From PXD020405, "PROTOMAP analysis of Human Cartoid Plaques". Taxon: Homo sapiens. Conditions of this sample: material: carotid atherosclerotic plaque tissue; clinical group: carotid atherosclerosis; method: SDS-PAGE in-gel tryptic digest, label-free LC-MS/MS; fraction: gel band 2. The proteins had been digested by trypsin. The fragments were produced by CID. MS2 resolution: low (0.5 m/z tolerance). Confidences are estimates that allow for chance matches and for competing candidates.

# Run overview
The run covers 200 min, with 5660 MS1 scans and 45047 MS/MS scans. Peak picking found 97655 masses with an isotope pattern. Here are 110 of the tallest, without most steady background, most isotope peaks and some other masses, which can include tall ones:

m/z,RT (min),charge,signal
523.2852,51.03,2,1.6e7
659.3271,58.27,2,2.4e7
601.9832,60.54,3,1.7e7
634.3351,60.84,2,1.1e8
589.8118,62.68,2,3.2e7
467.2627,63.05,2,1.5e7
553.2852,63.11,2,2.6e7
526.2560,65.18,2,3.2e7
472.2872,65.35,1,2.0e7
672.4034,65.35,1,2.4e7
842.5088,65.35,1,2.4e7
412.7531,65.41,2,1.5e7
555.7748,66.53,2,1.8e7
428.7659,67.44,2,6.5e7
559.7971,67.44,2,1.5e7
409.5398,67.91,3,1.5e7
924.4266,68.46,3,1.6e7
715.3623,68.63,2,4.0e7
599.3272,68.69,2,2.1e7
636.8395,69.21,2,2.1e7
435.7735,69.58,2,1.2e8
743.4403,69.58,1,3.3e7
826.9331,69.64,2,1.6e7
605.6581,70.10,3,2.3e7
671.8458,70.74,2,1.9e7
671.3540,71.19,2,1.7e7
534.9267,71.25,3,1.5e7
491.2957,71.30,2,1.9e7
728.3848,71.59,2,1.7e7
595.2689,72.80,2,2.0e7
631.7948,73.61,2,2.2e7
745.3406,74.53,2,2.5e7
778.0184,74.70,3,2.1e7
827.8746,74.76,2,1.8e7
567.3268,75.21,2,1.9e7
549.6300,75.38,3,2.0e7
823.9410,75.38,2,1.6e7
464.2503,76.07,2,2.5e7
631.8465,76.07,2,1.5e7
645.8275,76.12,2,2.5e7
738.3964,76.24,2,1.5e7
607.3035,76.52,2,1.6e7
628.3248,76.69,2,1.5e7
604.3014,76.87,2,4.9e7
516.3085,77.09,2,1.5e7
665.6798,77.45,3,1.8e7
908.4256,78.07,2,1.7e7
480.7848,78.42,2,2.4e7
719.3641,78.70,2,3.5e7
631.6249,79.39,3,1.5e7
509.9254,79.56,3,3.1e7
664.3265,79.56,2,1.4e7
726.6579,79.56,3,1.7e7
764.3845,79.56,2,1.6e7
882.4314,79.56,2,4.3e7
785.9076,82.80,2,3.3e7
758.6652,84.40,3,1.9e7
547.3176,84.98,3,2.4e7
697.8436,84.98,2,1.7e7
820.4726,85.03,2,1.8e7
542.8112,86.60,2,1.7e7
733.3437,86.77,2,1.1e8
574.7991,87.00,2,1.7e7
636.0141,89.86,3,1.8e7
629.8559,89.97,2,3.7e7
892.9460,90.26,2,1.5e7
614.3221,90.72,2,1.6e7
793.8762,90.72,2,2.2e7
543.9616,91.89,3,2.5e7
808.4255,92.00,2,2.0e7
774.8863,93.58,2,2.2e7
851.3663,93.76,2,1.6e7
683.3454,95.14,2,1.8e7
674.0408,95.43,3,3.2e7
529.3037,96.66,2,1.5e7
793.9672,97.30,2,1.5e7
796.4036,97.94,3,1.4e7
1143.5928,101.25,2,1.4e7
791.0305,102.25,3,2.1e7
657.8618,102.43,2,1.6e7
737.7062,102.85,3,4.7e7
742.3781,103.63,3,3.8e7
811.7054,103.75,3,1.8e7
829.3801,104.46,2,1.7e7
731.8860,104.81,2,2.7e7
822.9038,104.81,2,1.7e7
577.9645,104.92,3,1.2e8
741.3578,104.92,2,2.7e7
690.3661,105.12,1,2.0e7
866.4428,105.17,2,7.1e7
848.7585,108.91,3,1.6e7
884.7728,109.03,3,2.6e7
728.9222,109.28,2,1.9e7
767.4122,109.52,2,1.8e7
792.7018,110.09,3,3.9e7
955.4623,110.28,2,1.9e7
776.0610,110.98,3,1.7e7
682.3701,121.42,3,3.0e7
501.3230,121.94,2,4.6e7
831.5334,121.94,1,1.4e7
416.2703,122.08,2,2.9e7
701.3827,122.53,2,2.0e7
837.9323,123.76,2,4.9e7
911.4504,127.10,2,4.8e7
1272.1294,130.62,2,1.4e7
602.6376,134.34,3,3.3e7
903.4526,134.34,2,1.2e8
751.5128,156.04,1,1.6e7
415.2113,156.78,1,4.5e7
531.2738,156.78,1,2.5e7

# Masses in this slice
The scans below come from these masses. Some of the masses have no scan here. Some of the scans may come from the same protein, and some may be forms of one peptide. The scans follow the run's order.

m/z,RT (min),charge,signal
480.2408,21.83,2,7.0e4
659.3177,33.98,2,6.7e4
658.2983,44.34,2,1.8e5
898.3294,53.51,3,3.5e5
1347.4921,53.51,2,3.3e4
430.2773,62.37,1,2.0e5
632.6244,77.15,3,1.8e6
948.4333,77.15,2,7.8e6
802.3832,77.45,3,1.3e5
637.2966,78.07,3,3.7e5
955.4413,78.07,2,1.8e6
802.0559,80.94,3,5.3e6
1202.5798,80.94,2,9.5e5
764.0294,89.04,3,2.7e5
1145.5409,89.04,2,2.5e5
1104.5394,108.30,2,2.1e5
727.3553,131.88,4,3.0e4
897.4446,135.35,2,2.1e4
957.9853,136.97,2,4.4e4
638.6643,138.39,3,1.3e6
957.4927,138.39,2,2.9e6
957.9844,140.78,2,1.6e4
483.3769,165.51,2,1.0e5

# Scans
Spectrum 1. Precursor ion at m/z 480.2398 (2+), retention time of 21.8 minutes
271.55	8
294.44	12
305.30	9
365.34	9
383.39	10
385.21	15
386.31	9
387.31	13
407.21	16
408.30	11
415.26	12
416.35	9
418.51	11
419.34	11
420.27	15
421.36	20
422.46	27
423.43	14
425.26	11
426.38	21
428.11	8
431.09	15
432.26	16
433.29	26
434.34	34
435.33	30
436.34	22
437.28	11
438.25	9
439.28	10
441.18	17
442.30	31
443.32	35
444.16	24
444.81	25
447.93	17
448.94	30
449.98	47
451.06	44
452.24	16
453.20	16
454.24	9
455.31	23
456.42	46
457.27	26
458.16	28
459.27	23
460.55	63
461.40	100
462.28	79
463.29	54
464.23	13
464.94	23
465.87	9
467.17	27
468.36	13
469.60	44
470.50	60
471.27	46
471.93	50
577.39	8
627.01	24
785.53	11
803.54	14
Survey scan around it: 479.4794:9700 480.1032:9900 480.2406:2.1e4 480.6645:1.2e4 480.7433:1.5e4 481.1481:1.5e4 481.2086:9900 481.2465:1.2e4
Possible peptides: not identified

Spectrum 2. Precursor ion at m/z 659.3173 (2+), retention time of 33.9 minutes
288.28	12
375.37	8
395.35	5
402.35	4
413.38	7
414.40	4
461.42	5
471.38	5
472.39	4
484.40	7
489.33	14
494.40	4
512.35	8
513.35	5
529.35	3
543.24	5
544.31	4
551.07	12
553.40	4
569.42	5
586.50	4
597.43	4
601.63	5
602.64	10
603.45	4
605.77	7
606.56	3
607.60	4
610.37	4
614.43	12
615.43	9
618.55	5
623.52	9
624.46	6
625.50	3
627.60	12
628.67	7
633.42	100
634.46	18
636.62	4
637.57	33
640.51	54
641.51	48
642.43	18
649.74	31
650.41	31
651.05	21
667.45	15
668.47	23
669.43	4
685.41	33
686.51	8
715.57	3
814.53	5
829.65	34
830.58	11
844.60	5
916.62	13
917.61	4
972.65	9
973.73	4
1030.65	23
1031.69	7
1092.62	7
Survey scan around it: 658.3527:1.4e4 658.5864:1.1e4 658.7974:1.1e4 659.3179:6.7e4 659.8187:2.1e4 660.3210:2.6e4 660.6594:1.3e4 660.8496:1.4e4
Possible peptides:
* LC[Propionamide]NSPVPQM[Oxidation]GGK, probability 0.75
* LC[Propionamide]NSPVP[Oxidation]QMGGK, probability 0.10
Source protein: Thrombospondin-2 (THBS2, P35442)
Explained peaks for the first candidate:
288.28,b2
402.35,b3
461.42,a4
471.38,b4-H2O
489.33,b4
569.42,b5-NH3
586.50,b5
633.42,y6
634.46,y6 isotope
650.41,precursor-H2O^2
667.45,b6-H2O
668.47,b6-NH3
669.43,b6-NH3 isotope
685.41,b6
686.51,b6 isotope
829.65,y8
830.58,y8 isotope
916.62,y9
917.61,y9 isotope
1030.65,y10
1031.69,y10 isotope

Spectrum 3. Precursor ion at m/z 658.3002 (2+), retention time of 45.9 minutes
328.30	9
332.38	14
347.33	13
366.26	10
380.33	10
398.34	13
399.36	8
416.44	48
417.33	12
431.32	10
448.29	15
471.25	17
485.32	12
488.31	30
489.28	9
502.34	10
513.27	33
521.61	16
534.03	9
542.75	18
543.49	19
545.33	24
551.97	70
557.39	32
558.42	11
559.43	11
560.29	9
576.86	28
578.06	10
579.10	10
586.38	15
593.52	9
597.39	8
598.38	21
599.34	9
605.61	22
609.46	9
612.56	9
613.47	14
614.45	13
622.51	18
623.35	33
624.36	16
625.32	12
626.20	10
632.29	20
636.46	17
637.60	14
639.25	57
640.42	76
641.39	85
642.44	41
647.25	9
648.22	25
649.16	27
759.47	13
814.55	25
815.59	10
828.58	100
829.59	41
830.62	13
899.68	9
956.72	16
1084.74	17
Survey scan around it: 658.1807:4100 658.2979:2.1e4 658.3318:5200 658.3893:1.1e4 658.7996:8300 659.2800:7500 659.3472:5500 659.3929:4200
Possible peptides:
* AC[Carbamidomethyl]QGAPC[Propionamide]PIDGR, probability 0.90
Source protein: Thrombospondin-2 (THBS2, P35442)
Explained peaks:
332.38,a3
347.33,y3
471.25,b5-NH3
488.31,b5
489.28,b5 isotope
557.39,y5
558.42,y5 isotope
759.47,b7
828.58,y7
829.59,y7 isotope
899.68,y8
956.72,y9
1084.74,y10 or b10

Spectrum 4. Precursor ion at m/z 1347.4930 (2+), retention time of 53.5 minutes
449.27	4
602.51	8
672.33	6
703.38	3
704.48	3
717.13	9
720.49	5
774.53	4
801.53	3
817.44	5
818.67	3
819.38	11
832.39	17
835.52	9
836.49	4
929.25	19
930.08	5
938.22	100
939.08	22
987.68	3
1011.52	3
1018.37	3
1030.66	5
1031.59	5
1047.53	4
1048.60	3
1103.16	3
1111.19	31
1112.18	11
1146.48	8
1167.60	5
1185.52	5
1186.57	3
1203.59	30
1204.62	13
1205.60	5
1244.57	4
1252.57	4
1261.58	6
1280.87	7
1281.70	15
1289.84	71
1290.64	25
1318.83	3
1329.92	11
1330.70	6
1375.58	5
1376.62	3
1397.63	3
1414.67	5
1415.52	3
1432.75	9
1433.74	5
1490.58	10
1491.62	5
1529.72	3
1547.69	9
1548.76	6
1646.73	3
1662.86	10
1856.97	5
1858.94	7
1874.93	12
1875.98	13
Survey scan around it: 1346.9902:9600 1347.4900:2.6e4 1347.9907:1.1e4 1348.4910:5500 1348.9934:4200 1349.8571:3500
Possible peptides:
* DGQGDAC[Carbamidomethyl]DPDDDNDGVPDDRDNC[Carbamidomethyl]R picked at isotope +1, probability 0.95
Source protein: Thrombospondin-2 (THBS2, P35442)
Explained peaks:
449.27,y3
703.38,y5-NH3
717.13,y12^2
720.49,y5
774.53,y13^2
801.53,b8-H2O
817.44,y6-H2O
819.38,b8
835.52,y6
836.49,y6 isotope
929.25,y16-H2O^2
938.22,y16^2
1030.66,y8-NH3
1031.59,b10
1047.53,y8
1111.19,y19^2
1185.52,y10-H2O
1203.59,y10
1204.62,y10 isotope
1244.57,b12-NH3
1261.58,b12
1289.84,y23^2
1318.83,y11
1375.58,b13
1376.62,b13 isotope
1414.67,y12-H2O
1415.52,y12-H2O isotope
1432.75,y12
1433.74,y12 isotope
1490.58,b14
1491.62,b14 isotope
1547.69,y13 or b15
1646.73,b16
1662.86,y14
1856.97,y16-H2O
1858.94,b18
1874.93,y16
1875.98,y16 isotope

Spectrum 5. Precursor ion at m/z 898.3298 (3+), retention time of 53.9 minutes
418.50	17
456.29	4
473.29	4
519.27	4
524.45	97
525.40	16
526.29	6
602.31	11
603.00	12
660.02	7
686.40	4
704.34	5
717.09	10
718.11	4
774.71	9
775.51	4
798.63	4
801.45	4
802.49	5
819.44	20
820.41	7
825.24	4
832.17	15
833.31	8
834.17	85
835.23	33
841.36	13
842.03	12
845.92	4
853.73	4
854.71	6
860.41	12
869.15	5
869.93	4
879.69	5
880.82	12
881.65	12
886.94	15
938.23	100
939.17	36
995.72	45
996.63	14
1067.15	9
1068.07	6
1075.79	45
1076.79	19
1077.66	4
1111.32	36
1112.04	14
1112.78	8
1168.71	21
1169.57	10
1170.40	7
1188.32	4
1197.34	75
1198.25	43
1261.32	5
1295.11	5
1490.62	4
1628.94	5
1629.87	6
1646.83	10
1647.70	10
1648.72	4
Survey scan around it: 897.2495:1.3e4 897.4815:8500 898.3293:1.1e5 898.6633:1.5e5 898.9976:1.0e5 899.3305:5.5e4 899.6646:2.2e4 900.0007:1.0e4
Possible peptides:
* DGQGDAC[Carbamidomethyl]DPDDDNDGVPDDRDNC[Carbamidomethyl]R, probability 0.99
Source protein: Thrombospondin-2 (THBS2, P35442)
Explained peaks:
418.50,y6^2
473.29,b5
524.45,y8^2
602.31,y10^2
660.02,y11^2
704.34,b7
717.09,y12^2
774.71,y13^2 or b15^2
798.63,y21^3
819.44,b8
820.41,b8 isotope
832.17,y14^2
841.36,y22^3
860.41,y23^3
880.82,y15-NH3^2 or y15-H2O^2
938.23,y16^2
995.72,y17^2
1075.79,y18^2
1111.32,y19^2
1168.71,y20^2
1197.34,y21^2
1261.32,b12
1490.62,b14

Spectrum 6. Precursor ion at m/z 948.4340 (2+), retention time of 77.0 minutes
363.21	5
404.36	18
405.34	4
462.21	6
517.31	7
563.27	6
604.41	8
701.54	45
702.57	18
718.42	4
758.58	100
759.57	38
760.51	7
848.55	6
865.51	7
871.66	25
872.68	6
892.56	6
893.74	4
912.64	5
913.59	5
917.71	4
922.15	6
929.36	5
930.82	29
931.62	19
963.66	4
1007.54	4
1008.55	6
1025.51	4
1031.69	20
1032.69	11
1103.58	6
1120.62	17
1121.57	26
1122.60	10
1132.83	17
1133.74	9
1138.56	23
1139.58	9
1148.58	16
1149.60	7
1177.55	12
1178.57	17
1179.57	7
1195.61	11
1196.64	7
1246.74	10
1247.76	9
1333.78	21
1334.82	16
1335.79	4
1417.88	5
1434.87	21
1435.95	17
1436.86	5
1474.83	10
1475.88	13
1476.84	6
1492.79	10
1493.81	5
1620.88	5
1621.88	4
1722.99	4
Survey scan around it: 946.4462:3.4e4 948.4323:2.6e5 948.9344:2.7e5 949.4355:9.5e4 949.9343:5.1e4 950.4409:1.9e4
Possible peptides:
* SC[Carbamidomethyl]DVTSNTC[Carbamidomethyl]LGPSIQTR, probability 0.99
Source protein: Thrombospondin-2 (THBS2, P35442)
Explained peaks:
363.21,b3
404.36,y3
405.34,y3 isotope
462.21,b4
517.31,y4
563.27,b5
604.41,y5
701.54,y6
702.57,y6 isotope
758.58,y7
759.57,y7 isotope
848.55,b8-NH3
865.51,b8
871.66,y8
872.68,y8 isotope
1007.54,b9-H2O
1008.55,b9-NH3
1025.51,b9
1031.69,y9
1032.69,y9 isotope
1120.62,b10-H2O
1121.57,b10-NH3
1122.60,b10-NH3 isotope
1132.83,y10
1133.74,y10 isotope
1138.56,b10
1139.58,b10 isotope
1177.55,b11-H2O
1178.57,b11-NH3
1179.57,b11-NH3 isotope
1195.61,b11
1196.64,b11 isotope
1246.74,y11
1247.76,y11 isotope
1333.78,y12
1334.82,y12 isotope
1417.88,y13-NH3
1434.87,y13
1435.95,y13 isotope
1474.83,b14-H2O
1492.79,b14
1493.81,b14 isotope
1620.88,b15
1621.88,b15 isotope

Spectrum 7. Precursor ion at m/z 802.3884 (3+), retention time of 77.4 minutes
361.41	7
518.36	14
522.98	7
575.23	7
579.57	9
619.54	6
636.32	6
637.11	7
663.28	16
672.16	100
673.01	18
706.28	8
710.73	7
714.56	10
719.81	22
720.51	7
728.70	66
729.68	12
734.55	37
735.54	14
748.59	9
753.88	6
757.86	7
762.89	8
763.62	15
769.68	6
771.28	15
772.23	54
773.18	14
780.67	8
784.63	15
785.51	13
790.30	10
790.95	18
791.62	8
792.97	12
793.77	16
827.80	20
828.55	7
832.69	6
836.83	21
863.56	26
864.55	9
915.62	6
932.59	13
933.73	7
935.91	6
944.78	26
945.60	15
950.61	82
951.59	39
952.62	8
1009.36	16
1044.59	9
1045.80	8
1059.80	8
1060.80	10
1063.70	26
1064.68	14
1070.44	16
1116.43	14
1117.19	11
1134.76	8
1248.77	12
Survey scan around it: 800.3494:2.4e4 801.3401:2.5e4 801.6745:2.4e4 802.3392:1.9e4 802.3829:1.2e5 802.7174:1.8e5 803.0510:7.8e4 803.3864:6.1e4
Possible peptides:
* KGC[Carbamidomethyl]QQGQGAEINAISEN[Deamidated]TETLR, probability 0.98
Source protein: Thrombospondin-2 (THBS2, P35442)
Explained peaks:
518.36,y4
522.98,b10^2
579.57,b11^2
619.54,y5
636.32,b12^2
672.16,b13^2
728.70,b14^2
734.55,y6
735.54,y6 isotope
772.23,b15^2
836.83,b16^2
863.56,y7
864.55,y7 isotope
915.62,b9
932.59,y8-H2O
933.73,y8-H2O isotope
944.78,b18^2
950.61,y8
951.59,y8 isotope
1009.36,b19^2
1044.59,b10
1059.80,b20^2
1063.70,y9
1064.68,y9 isotope
1116.43,b21^2
1134.76,y10
1248.77,y11

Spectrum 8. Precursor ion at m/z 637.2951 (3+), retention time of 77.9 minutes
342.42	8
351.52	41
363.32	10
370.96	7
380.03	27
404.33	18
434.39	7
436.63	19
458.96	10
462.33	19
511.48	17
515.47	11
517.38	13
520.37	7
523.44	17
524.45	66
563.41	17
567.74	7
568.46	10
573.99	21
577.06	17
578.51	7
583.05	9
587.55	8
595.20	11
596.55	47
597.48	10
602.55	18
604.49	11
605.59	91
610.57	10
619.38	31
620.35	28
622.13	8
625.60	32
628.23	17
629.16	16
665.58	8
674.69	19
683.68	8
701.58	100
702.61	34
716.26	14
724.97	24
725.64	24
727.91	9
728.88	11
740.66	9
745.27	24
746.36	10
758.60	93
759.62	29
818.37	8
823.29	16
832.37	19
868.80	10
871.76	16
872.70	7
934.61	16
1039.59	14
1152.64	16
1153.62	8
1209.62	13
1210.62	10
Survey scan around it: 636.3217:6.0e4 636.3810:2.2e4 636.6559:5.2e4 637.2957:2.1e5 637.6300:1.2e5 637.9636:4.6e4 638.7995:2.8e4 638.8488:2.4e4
Compared with scan 6, the neutral mass is about 14.01 Da heavier. The peaks in common include scan 6's b4, b5, y3, y4, y5, y6, y7 and y8. Shifted by that mass: that scan's b9 to 1039.59, b10 to 1152.64, b11 to 1209.62.
Possible peptides:
* SC[Carbamidomethyl]DVTSNTC[Propionamide]LGPSIQTR, probability 0.85
Source protein: Thrombospondin-2 (THBS2, P35442)
Explained peaks:
351.52,y6^2
363.32,b3
380.03,y7^2
404.33,y3
434.39,a4
436.63,y8^2
462.33,b4
511.48,b9-H2O^2
517.38,y4
520.37,b9^2
523.44,y9^2
563.41,b5
567.74,b10-H2O^2
573.99,y10^2
577.06,b10^2
596.55,b11-H2O^2
604.49,y5
605.59,b11^2
674.69,y12^2
683.68,y6-H2O
701.58,y6
702.61,y6 isotope
724.97,y13^2
758.60,y7
759.62,y7 isotope
832.37,y15^2
868.80,b16^2
871.76,y8
872.70,y8 isotope
1039.59,b9
1152.64,b10
1153.62,b10 isotope
1209.62,b11
1210.62,b11 isotope

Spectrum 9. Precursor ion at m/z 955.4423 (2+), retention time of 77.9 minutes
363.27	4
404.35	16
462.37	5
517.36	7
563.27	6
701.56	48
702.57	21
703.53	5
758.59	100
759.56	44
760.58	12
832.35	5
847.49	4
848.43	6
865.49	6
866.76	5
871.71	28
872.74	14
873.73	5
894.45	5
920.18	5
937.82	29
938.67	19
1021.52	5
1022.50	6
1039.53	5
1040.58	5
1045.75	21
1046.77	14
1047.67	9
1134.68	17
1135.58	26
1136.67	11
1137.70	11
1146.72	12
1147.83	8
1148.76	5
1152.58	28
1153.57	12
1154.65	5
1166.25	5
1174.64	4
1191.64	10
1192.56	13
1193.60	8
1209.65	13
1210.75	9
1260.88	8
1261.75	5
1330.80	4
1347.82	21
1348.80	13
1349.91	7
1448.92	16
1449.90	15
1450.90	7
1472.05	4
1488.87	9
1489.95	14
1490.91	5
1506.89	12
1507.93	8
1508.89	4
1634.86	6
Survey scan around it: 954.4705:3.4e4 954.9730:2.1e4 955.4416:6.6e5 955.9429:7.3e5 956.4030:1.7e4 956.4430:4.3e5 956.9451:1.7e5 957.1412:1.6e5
Same neutral mass as scan 8, in a different charge state and at about the same time. The peaks in common include that scan's b9, b10, b11, y3, y4, y6, y7 and y8.
Possible peptides:
* SC[Carbamidomethyl]DVTSNTC[Propionamide]LGPSIQTR, probability 0.90
Source protein: Thrombospondin-2 (THBS2, P35442)
Explained peaks:
363.27,b3
404.35,y3
462.37,b4
517.36,y4
563.27,b5
701.56,y6
702.57,y6 isotope
758.59,y7
759.56,y7 isotope
847.49,b8-H2O
848.43,b8-NH3
865.49,b8
871.71,y8
872.74,y8 isotope
1021.52,b9-H2O
1022.50,b9-NH3
1039.53,b9
1045.75,y9
1046.77,y9 isotope
1134.68,b10-H2O
1135.58,b10-NH3
1136.67,b10-NH3 isotope
1146.72,y10
1147.83,y10 isotope
1152.58,b10
1153.57,b10 isotope
1191.64,b11-H2O
1192.56,b11-NH3
1193.60,b11-NH3 isotope
1209.65,b11
1210.75,b11 isotope
1260.88,y11
1261.75,y11 isotope
1330.80,y12-NH3
1347.82,y12
1348.80,y12 isotope
1448.92,y13
1449.90,y13 isotope
1488.87,b14-H2O
1506.89,b14
1507.93,b14 isotope
1634.86,b15

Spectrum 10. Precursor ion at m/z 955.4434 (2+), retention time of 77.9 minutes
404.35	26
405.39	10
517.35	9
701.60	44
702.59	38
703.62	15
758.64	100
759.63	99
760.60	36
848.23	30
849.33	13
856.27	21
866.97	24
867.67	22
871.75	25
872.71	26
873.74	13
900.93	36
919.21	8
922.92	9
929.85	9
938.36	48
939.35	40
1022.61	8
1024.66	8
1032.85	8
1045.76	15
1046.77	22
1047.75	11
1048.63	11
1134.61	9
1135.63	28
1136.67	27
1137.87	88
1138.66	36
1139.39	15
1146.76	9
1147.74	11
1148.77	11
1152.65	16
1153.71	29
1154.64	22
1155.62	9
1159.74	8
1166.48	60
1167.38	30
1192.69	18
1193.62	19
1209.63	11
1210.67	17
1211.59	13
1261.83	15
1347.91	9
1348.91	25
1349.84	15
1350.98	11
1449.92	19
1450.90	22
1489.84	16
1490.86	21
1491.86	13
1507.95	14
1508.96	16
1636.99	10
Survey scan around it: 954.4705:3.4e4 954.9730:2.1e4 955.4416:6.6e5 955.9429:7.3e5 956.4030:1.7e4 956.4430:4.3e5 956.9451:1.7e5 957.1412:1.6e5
Same precursor as scan 9 and at about the same time. Shared peaks include scan 9's y3, y4, y6, y7, y8, y9, y10 and y12.
Possible peptides:
* SC[Carbamidomethyl]DVTSNTC[Propionamide]LGPSIQTR, probability 0.90
Source protein: Thrombospondin-2 (THBS2, P35442)
Explained peaks:
404.35,y3
405.39,y3 isotope
517.35,y4
701.60,y6
758.64,y7
871.75,y8
1022.61,b9-NH3
1045.76,y9
1134.61,b10-H2O
1135.63,b10-NH3
1146.76,y10
1152.65,b10
1192.69,b11-NH3
1209.63,b11
1347.91,y12
1489.84,b14-NH3

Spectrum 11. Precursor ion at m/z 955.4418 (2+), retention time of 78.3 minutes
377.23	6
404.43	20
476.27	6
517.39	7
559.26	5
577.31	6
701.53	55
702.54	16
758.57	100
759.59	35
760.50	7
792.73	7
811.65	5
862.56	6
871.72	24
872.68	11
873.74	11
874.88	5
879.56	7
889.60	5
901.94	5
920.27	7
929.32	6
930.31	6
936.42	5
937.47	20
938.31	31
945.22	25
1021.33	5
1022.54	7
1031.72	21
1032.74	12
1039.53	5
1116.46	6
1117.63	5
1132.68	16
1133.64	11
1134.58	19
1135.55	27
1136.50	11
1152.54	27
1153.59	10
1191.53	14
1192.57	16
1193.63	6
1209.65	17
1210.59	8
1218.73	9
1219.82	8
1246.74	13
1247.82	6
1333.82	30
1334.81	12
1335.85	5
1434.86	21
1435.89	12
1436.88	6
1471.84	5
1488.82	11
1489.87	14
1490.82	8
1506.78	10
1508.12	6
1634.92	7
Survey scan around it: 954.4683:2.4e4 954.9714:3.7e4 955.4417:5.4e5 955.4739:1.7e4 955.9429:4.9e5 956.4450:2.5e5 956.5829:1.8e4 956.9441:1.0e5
The same precursor as scan 9 and at about the same time. A modification may sit on another residue here, which would move the fragments between the two sites. The peaks in common include scan 9's b11, b14, b15, y3, y4, y6, y7 and y8.
Possible peptides:
* SC[Propionamide]DVTSNTC[Carbamidomethyl]LGPSIQTR, probability 0.70
Source protein: Thrombospondin-2 (THBS2, P35442), if the peptide is right
Explained peaks:
377.23,b3
404.43,y3
476.27,b4
517.39,y4
559.26,b5-H2O
577.31,b5
701.53,y6
702.54,y6 isotope
758.57,y7
759.59,y7 isotope
862.56,b8-NH3
871.72,y8
872.68,y8 isotope
879.56,b8
1022.54,b9-NH3
1031.72,y9
1032.74,y9 isotope
1039.53,b9
1132.68,y10
1133.64,y10 isotope
1134.58,b10-H2O
1135.55,b10-NH3
1136.50,b10-NH3 isotope
1152.54,b10
1153.59,b10 isotope
1191.53,b11-H2O
1192.57,b11-NH3
1193.63,b11-NH3 isotope
1209.65,b11
1210.59,b11 isotope
1246.74,y11
1247.82,y11 isotope
1333.82,y12
1334.81,y12 isotope
1434.86,y13
1435.89,y13 isotope
1488.82,b14-H2O
1489.87,b14-NH3
1490.82,b14-NH3 isotope
1506.78,b14
1634.92,b15

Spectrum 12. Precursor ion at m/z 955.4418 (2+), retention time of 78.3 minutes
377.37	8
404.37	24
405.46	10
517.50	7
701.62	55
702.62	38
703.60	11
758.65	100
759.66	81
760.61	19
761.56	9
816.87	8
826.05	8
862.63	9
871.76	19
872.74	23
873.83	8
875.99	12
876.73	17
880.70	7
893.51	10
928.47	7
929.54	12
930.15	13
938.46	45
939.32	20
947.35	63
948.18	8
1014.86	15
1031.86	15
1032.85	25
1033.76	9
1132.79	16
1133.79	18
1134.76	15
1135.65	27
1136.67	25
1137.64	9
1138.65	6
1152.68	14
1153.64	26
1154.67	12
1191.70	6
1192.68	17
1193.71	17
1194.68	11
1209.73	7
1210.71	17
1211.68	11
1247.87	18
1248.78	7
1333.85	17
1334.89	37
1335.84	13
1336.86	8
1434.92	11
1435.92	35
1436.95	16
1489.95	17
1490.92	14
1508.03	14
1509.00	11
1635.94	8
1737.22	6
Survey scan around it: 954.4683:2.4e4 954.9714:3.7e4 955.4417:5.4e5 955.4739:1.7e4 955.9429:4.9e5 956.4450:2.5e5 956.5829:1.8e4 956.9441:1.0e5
Possible peptides: no confident match

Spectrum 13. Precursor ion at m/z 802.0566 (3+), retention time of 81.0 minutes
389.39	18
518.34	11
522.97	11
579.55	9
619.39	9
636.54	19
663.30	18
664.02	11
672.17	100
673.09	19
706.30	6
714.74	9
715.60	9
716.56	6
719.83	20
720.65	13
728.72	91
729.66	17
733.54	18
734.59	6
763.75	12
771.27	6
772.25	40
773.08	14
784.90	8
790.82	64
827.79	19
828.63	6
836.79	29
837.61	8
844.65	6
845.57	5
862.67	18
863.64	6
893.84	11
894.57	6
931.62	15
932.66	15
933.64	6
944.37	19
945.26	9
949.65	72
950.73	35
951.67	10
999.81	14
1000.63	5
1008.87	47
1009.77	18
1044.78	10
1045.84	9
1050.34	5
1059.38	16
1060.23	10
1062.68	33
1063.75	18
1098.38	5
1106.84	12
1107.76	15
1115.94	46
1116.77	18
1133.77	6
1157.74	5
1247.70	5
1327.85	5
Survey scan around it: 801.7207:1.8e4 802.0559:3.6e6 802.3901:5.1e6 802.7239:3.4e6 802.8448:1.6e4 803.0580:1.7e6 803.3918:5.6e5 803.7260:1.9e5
Compared with scan 7, the neutral mass is about 1.00 Da lighter. Shared peaks include scan 7's b15^2, b16^2, b18^2, b19^2, b20^2, b21^2, y4 and y5.
Possible peptides:
* KGC[Carbamidomethyl]QQGQGAEINAISENTETLR, probability 0.99
Source protein: Thrombospondin-2 (THBS2, P35442)
Explained peaks:
389.39,y3
518.34,y4
522.97,b10^2
579.55,b11^2
619.39,y5
636.54,b12^2
672.17,b13^2
728.72,b14^2
733.54,y6
734.59,y6 isotope
772.25,b15^2
836.79,b16^2
862.67,y7
863.64,y7 isotope
893.84,b17^2
931.62,y8-H2O
944.37,b18^2
949.65,y8
950.73,y8 isotope
999.81,b19-H2O^2
1008.87,b19^2
1050.34,b20-H2O^2
1059.38,b20^2
1062.68,y9
1063.75,y9 isotope
1106.84,b21-H2O^2
1115.94,b21^2
1133.77,y10
1157.74,b11
1247.70,y11

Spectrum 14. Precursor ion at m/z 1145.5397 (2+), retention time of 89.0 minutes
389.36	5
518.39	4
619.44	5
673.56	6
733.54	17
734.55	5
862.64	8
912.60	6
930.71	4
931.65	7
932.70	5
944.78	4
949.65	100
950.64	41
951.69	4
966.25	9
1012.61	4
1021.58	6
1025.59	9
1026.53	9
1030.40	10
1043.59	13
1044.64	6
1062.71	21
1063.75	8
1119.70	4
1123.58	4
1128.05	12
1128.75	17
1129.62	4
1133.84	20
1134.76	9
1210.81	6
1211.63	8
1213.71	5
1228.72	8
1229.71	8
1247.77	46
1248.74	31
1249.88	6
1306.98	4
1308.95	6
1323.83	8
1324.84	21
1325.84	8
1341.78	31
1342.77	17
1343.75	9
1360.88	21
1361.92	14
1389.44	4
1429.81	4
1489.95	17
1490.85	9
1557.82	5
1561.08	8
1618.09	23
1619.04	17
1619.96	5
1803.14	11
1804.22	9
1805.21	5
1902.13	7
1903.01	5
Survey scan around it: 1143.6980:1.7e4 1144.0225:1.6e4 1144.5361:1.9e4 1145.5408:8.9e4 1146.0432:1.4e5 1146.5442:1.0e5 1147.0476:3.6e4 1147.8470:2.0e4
Relative to scan 13, this peptide measures about 114.08 Da lighter. The peaks in common include scan 13's y4, y5, y6, y7, y8, y9, y10 and y11. Shifted by that mass: scan 13's b11 to 1043.59 (b10 here).
Possible peptides:
* GC[Propionamide]QQGQGAEINAISENTETLR, probability 0.70
Source protein: Thrombospondin-2 (THBS2, P35442), if the peptide is right
Explained peaks:
389.36,y3
518.39,y4
619.44,y5
673.56,b6
733.54,y6
734.55,y6 isotope
862.64,y7
912.60,b9-H2O
930.71,b9
931.65,y8-H2O
932.70,y8-H2O isotope
949.65,y8
950.64,y8 isotope
966.25,y18^2
1025.59,b10-H2O
1030.40,y19^2
1043.59,b10
1062.71,y9
1063.75,y9 isotope
1133.84,y10
1134.76,y10 isotope
1210.81,b12-H2O
1211.63,b12-NH3
1228.72,b12
1229.71,y11-H2O
1247.77,y11
1248.74,y11 isotope
1323.83,b13-H2O
1324.84,b13-NH3
1325.84,b13-NH3 isotope
1341.78,b13
1342.77,b13 isotope
1360.88,y12
1361.92,y12 isotope
1489.95,y13
1490.85,y13 isotope
1557.82,b15
1561.08,y14
1618.09,y15
1619.04,y15 isotope
1803.14,y17
1804.22,y17 isotope
1902.13,b18
1903.01,b18 isotope

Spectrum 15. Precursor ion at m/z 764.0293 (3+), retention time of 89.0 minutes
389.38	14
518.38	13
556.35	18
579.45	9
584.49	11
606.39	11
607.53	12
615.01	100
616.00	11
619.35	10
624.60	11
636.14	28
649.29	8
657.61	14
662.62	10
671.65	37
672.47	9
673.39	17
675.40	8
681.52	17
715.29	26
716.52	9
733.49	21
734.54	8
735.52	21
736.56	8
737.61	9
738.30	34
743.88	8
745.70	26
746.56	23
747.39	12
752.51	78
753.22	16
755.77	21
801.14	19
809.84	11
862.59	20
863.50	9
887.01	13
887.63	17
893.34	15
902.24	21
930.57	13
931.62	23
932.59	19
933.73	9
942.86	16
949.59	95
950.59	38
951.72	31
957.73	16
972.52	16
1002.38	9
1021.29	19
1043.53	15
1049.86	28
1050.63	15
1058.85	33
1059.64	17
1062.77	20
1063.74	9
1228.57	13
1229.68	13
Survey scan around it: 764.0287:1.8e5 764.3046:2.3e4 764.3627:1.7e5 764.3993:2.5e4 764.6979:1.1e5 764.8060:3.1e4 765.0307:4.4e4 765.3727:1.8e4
Compared with scan 13, the neutral mass is about 114.08 Da lighter. Shared peaks include that scan's y3, y4, y5, y6, y7, y8 and y9. Moved by the same mass, divided by the ion's charge: that scan's b11 to 1043.53 (b10 here), b12^2 to 579.45 (b11^2 here), b13^2 to 615.01 (b12^2 here), b14^2 to 671.65 (b13^2 here), b18^2 to 887.01 (b17^2 here).
Possible peptides:
* GC[Propionamide]QQGQGAEINAISENTETLR, probability 0.65
Source protein: Thrombospondin-2 (THBS2, P35442), if the peptide is right
Explained peaks:
389.38,y3
518.38,y4
579.45,b11^2
615.01,b12^2
619.35,y5
624.60,y11^2
671.65,b13^2
673.39,b6
733.49,y6
734.54,y6 isotope
745.70,y13^2
809.84,y15^2
862.59,y7
863.50,y7 isotope
887.01,b17^2
902.24,y17^2
930.57,b9
949.59,y8
950.59,y8 isotope
1043.53,b10
1058.85,b20^2
1062.77,y9
1063.74,y9 isotope
1228.57,b12

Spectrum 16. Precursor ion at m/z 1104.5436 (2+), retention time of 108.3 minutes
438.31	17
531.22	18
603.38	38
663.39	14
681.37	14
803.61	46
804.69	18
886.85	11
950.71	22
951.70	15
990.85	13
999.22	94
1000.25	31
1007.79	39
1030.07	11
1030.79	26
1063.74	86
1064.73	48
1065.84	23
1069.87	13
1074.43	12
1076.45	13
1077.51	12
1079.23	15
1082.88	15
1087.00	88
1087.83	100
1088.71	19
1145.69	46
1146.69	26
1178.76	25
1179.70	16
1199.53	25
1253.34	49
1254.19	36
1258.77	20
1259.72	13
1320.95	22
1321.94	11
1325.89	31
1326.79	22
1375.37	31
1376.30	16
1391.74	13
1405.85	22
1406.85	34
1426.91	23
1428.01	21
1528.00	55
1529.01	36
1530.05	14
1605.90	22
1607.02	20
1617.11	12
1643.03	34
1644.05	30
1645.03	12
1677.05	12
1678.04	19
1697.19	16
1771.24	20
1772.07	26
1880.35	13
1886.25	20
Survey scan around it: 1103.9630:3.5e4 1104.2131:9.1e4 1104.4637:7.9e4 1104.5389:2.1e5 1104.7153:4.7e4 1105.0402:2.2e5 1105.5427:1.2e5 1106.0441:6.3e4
Possible peptides:
* GHQDKDTTFDLFSISNINR, probability 0.99
Source protein: Thrombospondin-2 (THBS2, P35442)
Explained peaks:
438.31,b4
603.38,y5
663.39,b6-H2O or y11^2
681.37,b6
803.61,y7
804.69,y7 isotope
950.71,y8
951.70,y8 isotope
1007.79,y17^2
1030.79,b9
1063.74,y9
1064.73,y9 isotope
1076.45,y18^2
1145.69,b10
1146.69,b10 isotope
1178.76,y10
1179.70,y10 isotope
1258.77,b11
1259.72,b11 isotope
1325.89,y11
1326.79,y11 isotope
1405.85,b12
1426.91,y12
1428.01,y12 isotope
1528.00,y13
1529.01,y13 isotope
1605.90,b14
1607.02,b14 isotope
1643.03,y14
1644.05,y14 isotope
1771.24,y15
1772.07,y15 isotope
1886.25,y16

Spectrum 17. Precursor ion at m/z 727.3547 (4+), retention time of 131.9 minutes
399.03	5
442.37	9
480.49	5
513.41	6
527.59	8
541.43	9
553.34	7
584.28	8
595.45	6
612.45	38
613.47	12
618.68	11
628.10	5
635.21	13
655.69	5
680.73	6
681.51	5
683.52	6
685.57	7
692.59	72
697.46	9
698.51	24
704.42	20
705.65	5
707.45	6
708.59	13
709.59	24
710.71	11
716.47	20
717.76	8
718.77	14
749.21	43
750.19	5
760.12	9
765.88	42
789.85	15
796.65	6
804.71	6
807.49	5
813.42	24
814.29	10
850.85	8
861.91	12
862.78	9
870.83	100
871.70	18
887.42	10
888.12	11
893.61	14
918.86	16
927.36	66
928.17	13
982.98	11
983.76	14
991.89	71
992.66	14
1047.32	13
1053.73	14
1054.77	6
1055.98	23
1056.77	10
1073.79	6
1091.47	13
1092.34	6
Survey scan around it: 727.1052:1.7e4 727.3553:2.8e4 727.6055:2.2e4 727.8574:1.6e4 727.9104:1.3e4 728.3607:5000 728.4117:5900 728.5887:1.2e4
Possible peptides:
* VEQIAAIAQELN[Deamidated]ELDYYDSHNVNTR, probability 0.65
* VEQIAAIAQELNELDYYDSHN[Deamidated]VNTR, probability 0.15
* VEQIAAIAQELNELDYYDSHNVN[Deamidated]TR, probability 0.15
Source protein: Alpha-actinin-4 (ACTN4, O43707)
Explained peaks for the first candidate:
541.43,b5
553.34,y9^2
612.45,b6
613.47,b6 isotope
692.59,y11^2
704.42,y17^3
707.45,b7-H2O
749.21,y12^2
765.88,y19^3
796.65,b8
813.42,y13^2 or y21^3
850.85,y22^3
870.83,y14^2
927.36,y15^2
982.98,b17^2 or y16-H2O^2
991.89,y16^2
1053.73,b10
1054.77,b10 isotope
1055.98,y17^2
1091.47,y18^2

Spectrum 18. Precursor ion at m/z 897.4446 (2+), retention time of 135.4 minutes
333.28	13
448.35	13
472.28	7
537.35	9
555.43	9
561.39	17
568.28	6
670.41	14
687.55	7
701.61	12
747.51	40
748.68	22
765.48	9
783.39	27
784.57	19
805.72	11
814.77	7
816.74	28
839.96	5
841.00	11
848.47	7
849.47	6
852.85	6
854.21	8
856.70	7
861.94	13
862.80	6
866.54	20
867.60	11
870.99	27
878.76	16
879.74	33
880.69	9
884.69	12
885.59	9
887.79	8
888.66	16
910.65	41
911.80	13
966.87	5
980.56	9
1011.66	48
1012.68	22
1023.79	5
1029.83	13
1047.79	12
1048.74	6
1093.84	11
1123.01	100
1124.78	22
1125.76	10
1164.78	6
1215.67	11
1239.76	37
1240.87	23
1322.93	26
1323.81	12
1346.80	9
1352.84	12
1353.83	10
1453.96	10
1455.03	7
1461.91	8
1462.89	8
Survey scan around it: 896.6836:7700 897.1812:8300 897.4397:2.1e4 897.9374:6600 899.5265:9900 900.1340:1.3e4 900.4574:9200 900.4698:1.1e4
Possible peptides:
* GPADTLDLTYWIDGTR, probability 0.99
Source protein: Thrombospondin-2 (THBS2, P35442)
Explained peaks:
333.28,y3
448.35,y4
537.35,b6-H2O
555.43,b6
561.39,y5
670.41,b7
747.51,y6
748.68,y6 isotope
765.48,b8-H2O
783.39,b8
856.70,a9
866.54,b9-H2O
867.60,b9-H2O isotope
884.69,b9
888.66,precursor-H2O^2
910.65,y7
911.80,y7 isotope
1011.66,y8
1012.68,y8 isotope
1124.78,y9
1125.76,y9 isotope
1215.67,b11-H2O
1239.76,y10
1240.87,y10 isotope
1346.80,b12
1352.84,y11
1353.83,y11 isotope
1453.96,y12
1455.03,y12 isotope
1461.91,b13
1462.89,b13 isotope

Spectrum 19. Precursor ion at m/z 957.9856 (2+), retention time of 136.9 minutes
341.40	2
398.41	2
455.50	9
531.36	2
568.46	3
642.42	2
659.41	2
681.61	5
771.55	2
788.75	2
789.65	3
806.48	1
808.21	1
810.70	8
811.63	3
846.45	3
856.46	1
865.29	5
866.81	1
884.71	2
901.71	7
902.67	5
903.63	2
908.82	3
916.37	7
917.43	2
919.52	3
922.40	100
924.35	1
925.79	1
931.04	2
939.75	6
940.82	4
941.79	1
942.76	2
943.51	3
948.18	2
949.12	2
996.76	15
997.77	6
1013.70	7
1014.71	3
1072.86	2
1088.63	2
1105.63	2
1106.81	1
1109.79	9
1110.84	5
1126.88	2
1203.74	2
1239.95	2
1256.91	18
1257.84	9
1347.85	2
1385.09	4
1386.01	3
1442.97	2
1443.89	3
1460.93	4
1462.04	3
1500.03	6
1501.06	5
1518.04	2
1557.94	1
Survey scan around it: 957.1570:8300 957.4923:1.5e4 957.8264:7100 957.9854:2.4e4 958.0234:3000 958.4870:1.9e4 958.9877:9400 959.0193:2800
Possible peptides:
* VSNDN[Deamidated]QFLWELIGGPPK, probability 0.60
* VSN[Deamidated]DNQFLWELIGGPPK, probability 0.25
* VSNDNQ[Deamidated]FLWELIGGPPK, probability 0.10
Source protein: Thrombospondin-2 (THBS2, P35442)
Explained peaks for the first candidate:
341.40,y3
455.50,y5
531.36,b5
568.46,y6
642.42,b6-NH3
659.41,b6
681.61,y7
789.65,b7-NH3
806.48,b7
810.70,y8
811.63,y8 isotope
865.29,y15^2
901.71,b8-H2O
908.82,y16^2
919.52,b8
996.76,y9
997.77,y9 isotope
1105.63,b9
1106.81,b9 isotope
1109.79,y10
1110.84,y10 isotope
1239.95,y11-NH3
1256.91,y11
1257.84,y11 isotope
1347.85,b11
1385.09,y12
1386.01,y12 isotope
1443.89,b12-NH3
1460.93,b12
1462.04,b12 isotope
1500.03,y13
1501.06,y13 isotope

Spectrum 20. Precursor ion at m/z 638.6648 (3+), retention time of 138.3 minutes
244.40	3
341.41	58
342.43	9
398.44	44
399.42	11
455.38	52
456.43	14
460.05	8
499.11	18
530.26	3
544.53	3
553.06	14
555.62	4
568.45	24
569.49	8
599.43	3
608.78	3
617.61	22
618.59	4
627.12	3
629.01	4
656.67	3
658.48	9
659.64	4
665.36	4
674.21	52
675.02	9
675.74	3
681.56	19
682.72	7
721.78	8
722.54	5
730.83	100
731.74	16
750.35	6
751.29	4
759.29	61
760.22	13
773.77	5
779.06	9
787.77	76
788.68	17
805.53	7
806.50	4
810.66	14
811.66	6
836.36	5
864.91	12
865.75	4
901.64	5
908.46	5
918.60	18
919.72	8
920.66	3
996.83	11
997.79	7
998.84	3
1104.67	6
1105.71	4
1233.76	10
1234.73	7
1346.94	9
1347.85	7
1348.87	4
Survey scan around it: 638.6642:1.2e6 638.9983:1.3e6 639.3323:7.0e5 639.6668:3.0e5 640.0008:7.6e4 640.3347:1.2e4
Possible peptides:
* VSNDNQFLWELIGGPPK, probability 0.99
Source protein: Thrombospondin-2 (THBS2, P35442)
Explained peaks:
244.40,y2
341.41,y3
398.44,y4
399.42,y4 isotope
455.38,y5
456.43,y5 isotope
460.05,b8^2
499.11,y9^2
530.26,b5
553.06,b9^2
555.62,y10^2
568.45,y6
569.49,y6 isotope
617.61,b10^2
629.01,y11^2
658.48,b6
659.64,b6 isotope
674.21,b11^2
681.56,y7
682.72,y7 isotope
730.83,b12^2
759.29,b13^2
787.77,b14^2
805.53,b7
806.50,b7 isotope
810.66,y8
811.66,y8 isotope
864.91,y15^2
918.60,b8
919.72,b8 isotope
996.83,y9
997.79,y9 isotope
1104.67,b9
1105.71,b9 isotope
1233.76,b10
1234.73,b10 isotope
1346.94,b11
1347.85,b11 isotope

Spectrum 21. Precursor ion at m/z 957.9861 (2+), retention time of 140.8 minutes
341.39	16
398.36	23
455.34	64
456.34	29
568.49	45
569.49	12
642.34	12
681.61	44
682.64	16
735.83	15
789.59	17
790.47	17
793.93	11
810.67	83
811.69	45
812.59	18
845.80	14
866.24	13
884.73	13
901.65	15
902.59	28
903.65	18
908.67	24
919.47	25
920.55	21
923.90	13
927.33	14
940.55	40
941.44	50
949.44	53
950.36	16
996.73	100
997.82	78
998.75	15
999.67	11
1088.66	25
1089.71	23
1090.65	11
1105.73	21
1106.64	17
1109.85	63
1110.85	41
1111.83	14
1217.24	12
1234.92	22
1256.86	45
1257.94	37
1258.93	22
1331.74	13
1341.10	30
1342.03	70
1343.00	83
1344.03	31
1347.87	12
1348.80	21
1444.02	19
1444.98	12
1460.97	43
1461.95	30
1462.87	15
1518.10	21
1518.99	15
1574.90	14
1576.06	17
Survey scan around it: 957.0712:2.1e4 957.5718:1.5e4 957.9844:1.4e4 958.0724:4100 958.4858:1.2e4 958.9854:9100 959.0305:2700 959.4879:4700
Possible peptides:
* VSN[Deamidated]DNQFLWELIGGPPK, probability 0.45
* VSNDN[Deamidated]QFLWELIGGPPK, probability 0.40
* VSNDNQ[Deamidated]FLWELIGGPPK, probability 0.10
Source protein: Thrombospondin-2 (THBS2, P35442)
Explained peaks for the first candidate:
341.39,y3
398.36,y4
455.34,y5
568.49,y6
569.49,y6 isotope
642.34,b6-NH3
681.61,y7
682.64,y7 isotope
789.59,b7-NH3
810.67,y8
811.69,y8 isotope
901.65,b8-H2O
902.59,b8-NH3
903.65,b8-NH3 isotope
908.67,y16^2
919.47,b8
949.44,precursor-H2O^2
996.73,y9
997.82,y9 isotope
1088.66,b9-NH3
1105.73,b9
1106.64,b9 isotope
1109.85,y10
1110.85,y10 isotope
1256.86,y11
1257.94,y11 isotope
1347.87,b11
1460.97,b12
1461.95,b12 isotope
1574.90,b14
1576.06,b14 isotope

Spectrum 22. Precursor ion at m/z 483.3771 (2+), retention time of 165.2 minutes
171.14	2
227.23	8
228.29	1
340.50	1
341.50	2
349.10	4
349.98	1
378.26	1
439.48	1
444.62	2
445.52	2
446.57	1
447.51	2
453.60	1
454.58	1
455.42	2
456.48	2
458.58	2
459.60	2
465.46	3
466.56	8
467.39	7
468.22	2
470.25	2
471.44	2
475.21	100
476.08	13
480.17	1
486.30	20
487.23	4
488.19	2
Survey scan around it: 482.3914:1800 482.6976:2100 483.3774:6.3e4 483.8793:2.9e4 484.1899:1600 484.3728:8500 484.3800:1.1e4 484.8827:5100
Possible peptides: none found

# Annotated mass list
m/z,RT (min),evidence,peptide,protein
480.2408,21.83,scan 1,no label,-
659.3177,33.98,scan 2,LC[Propionamide]NSPVPQM[Oxidation]GGK (site uncertain),THBS2
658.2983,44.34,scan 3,AC[Carbamidomethyl]QGAPC[Propionamide]PIDGR,THBS2
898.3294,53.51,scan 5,DGQGDAC[Carbamidomethyl]DPDDDNDGVPDDRDNC[Carbamidomethyl]R,THBS2
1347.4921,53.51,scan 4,DGQGDAC[Carbamidomethyl]DPDDDNDGVPDDRDNC[Carbamidomethyl]R picked at isotope +1,THBS2
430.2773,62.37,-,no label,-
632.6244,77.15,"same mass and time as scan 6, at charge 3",SC[Carbamidomethyl]DVTSNTC[Carbamidomethyl]LGPSIQTR,THBS2
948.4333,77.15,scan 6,SC[Carbamidomethyl]DVTSNTC[Carbamidomethyl]LGPSIQTR,THBS2
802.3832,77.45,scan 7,KGC[Carbamidomethyl]QQGQGAEINAISEN[Deamidated]TETLR,THBS2
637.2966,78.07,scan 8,SC[Carbamidomethyl]DVTSNTC[Propionamide]LGPSIQTR,THBS2
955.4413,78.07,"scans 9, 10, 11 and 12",SC[Carbamidomethyl]DVTSNTC[Propionamide]LGPSIQTR,THBS2
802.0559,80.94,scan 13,KGC[Carbamidomethyl]QQGQGAEINAISENTETLR,THBS2
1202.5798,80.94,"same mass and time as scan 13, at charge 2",KGC[Carbamidomethyl]QQGQGAEINAISENTETLR,THBS2
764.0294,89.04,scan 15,GC[Propionamide]QQGQGAEINAISENTETLR (uncertain),"THBS2, if the peptide is right"
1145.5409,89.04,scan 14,GC[Propionamide]QQGQGAEINAISENTETLR (uncertain),"THBS2, if the peptide is right"
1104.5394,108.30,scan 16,GHQDKDTTFDLFSISNINR,THBS2
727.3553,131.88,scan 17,VEQIAAIAQELN[Deamidated]ELDYYDSHNVNTR (site uncertain),ACTN4
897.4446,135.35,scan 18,GPADTLDLTYWIDGTR,THBS2
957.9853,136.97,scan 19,VSNDN[Deamidated]QFLWELIGGPPK (site uncertain),THBS2
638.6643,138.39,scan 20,VSNDNQFLWELIGGPPK,THBS2
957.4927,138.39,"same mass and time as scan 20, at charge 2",VSNDNQFLWELIGGPPK,THBS2
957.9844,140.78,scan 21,VSN[Deamidated]DNQFLWELIGGPPK (site uncertain),THBS2
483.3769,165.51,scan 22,no label,-

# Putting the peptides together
- Scans 2, 3, 4, 5, 6, 7, 8, 9, 10, 13, 16, 18, 19, 20 and 21: 8 peptides of Thrombospondin-2 (THBS2, P35442). These scans cover residues 19-37, 119-134, 224-245, 297-313, 407-423, 463-474, 485-496 and 890-913 of its 1172 residues. Scans 11, 14 and 15 may belong here too.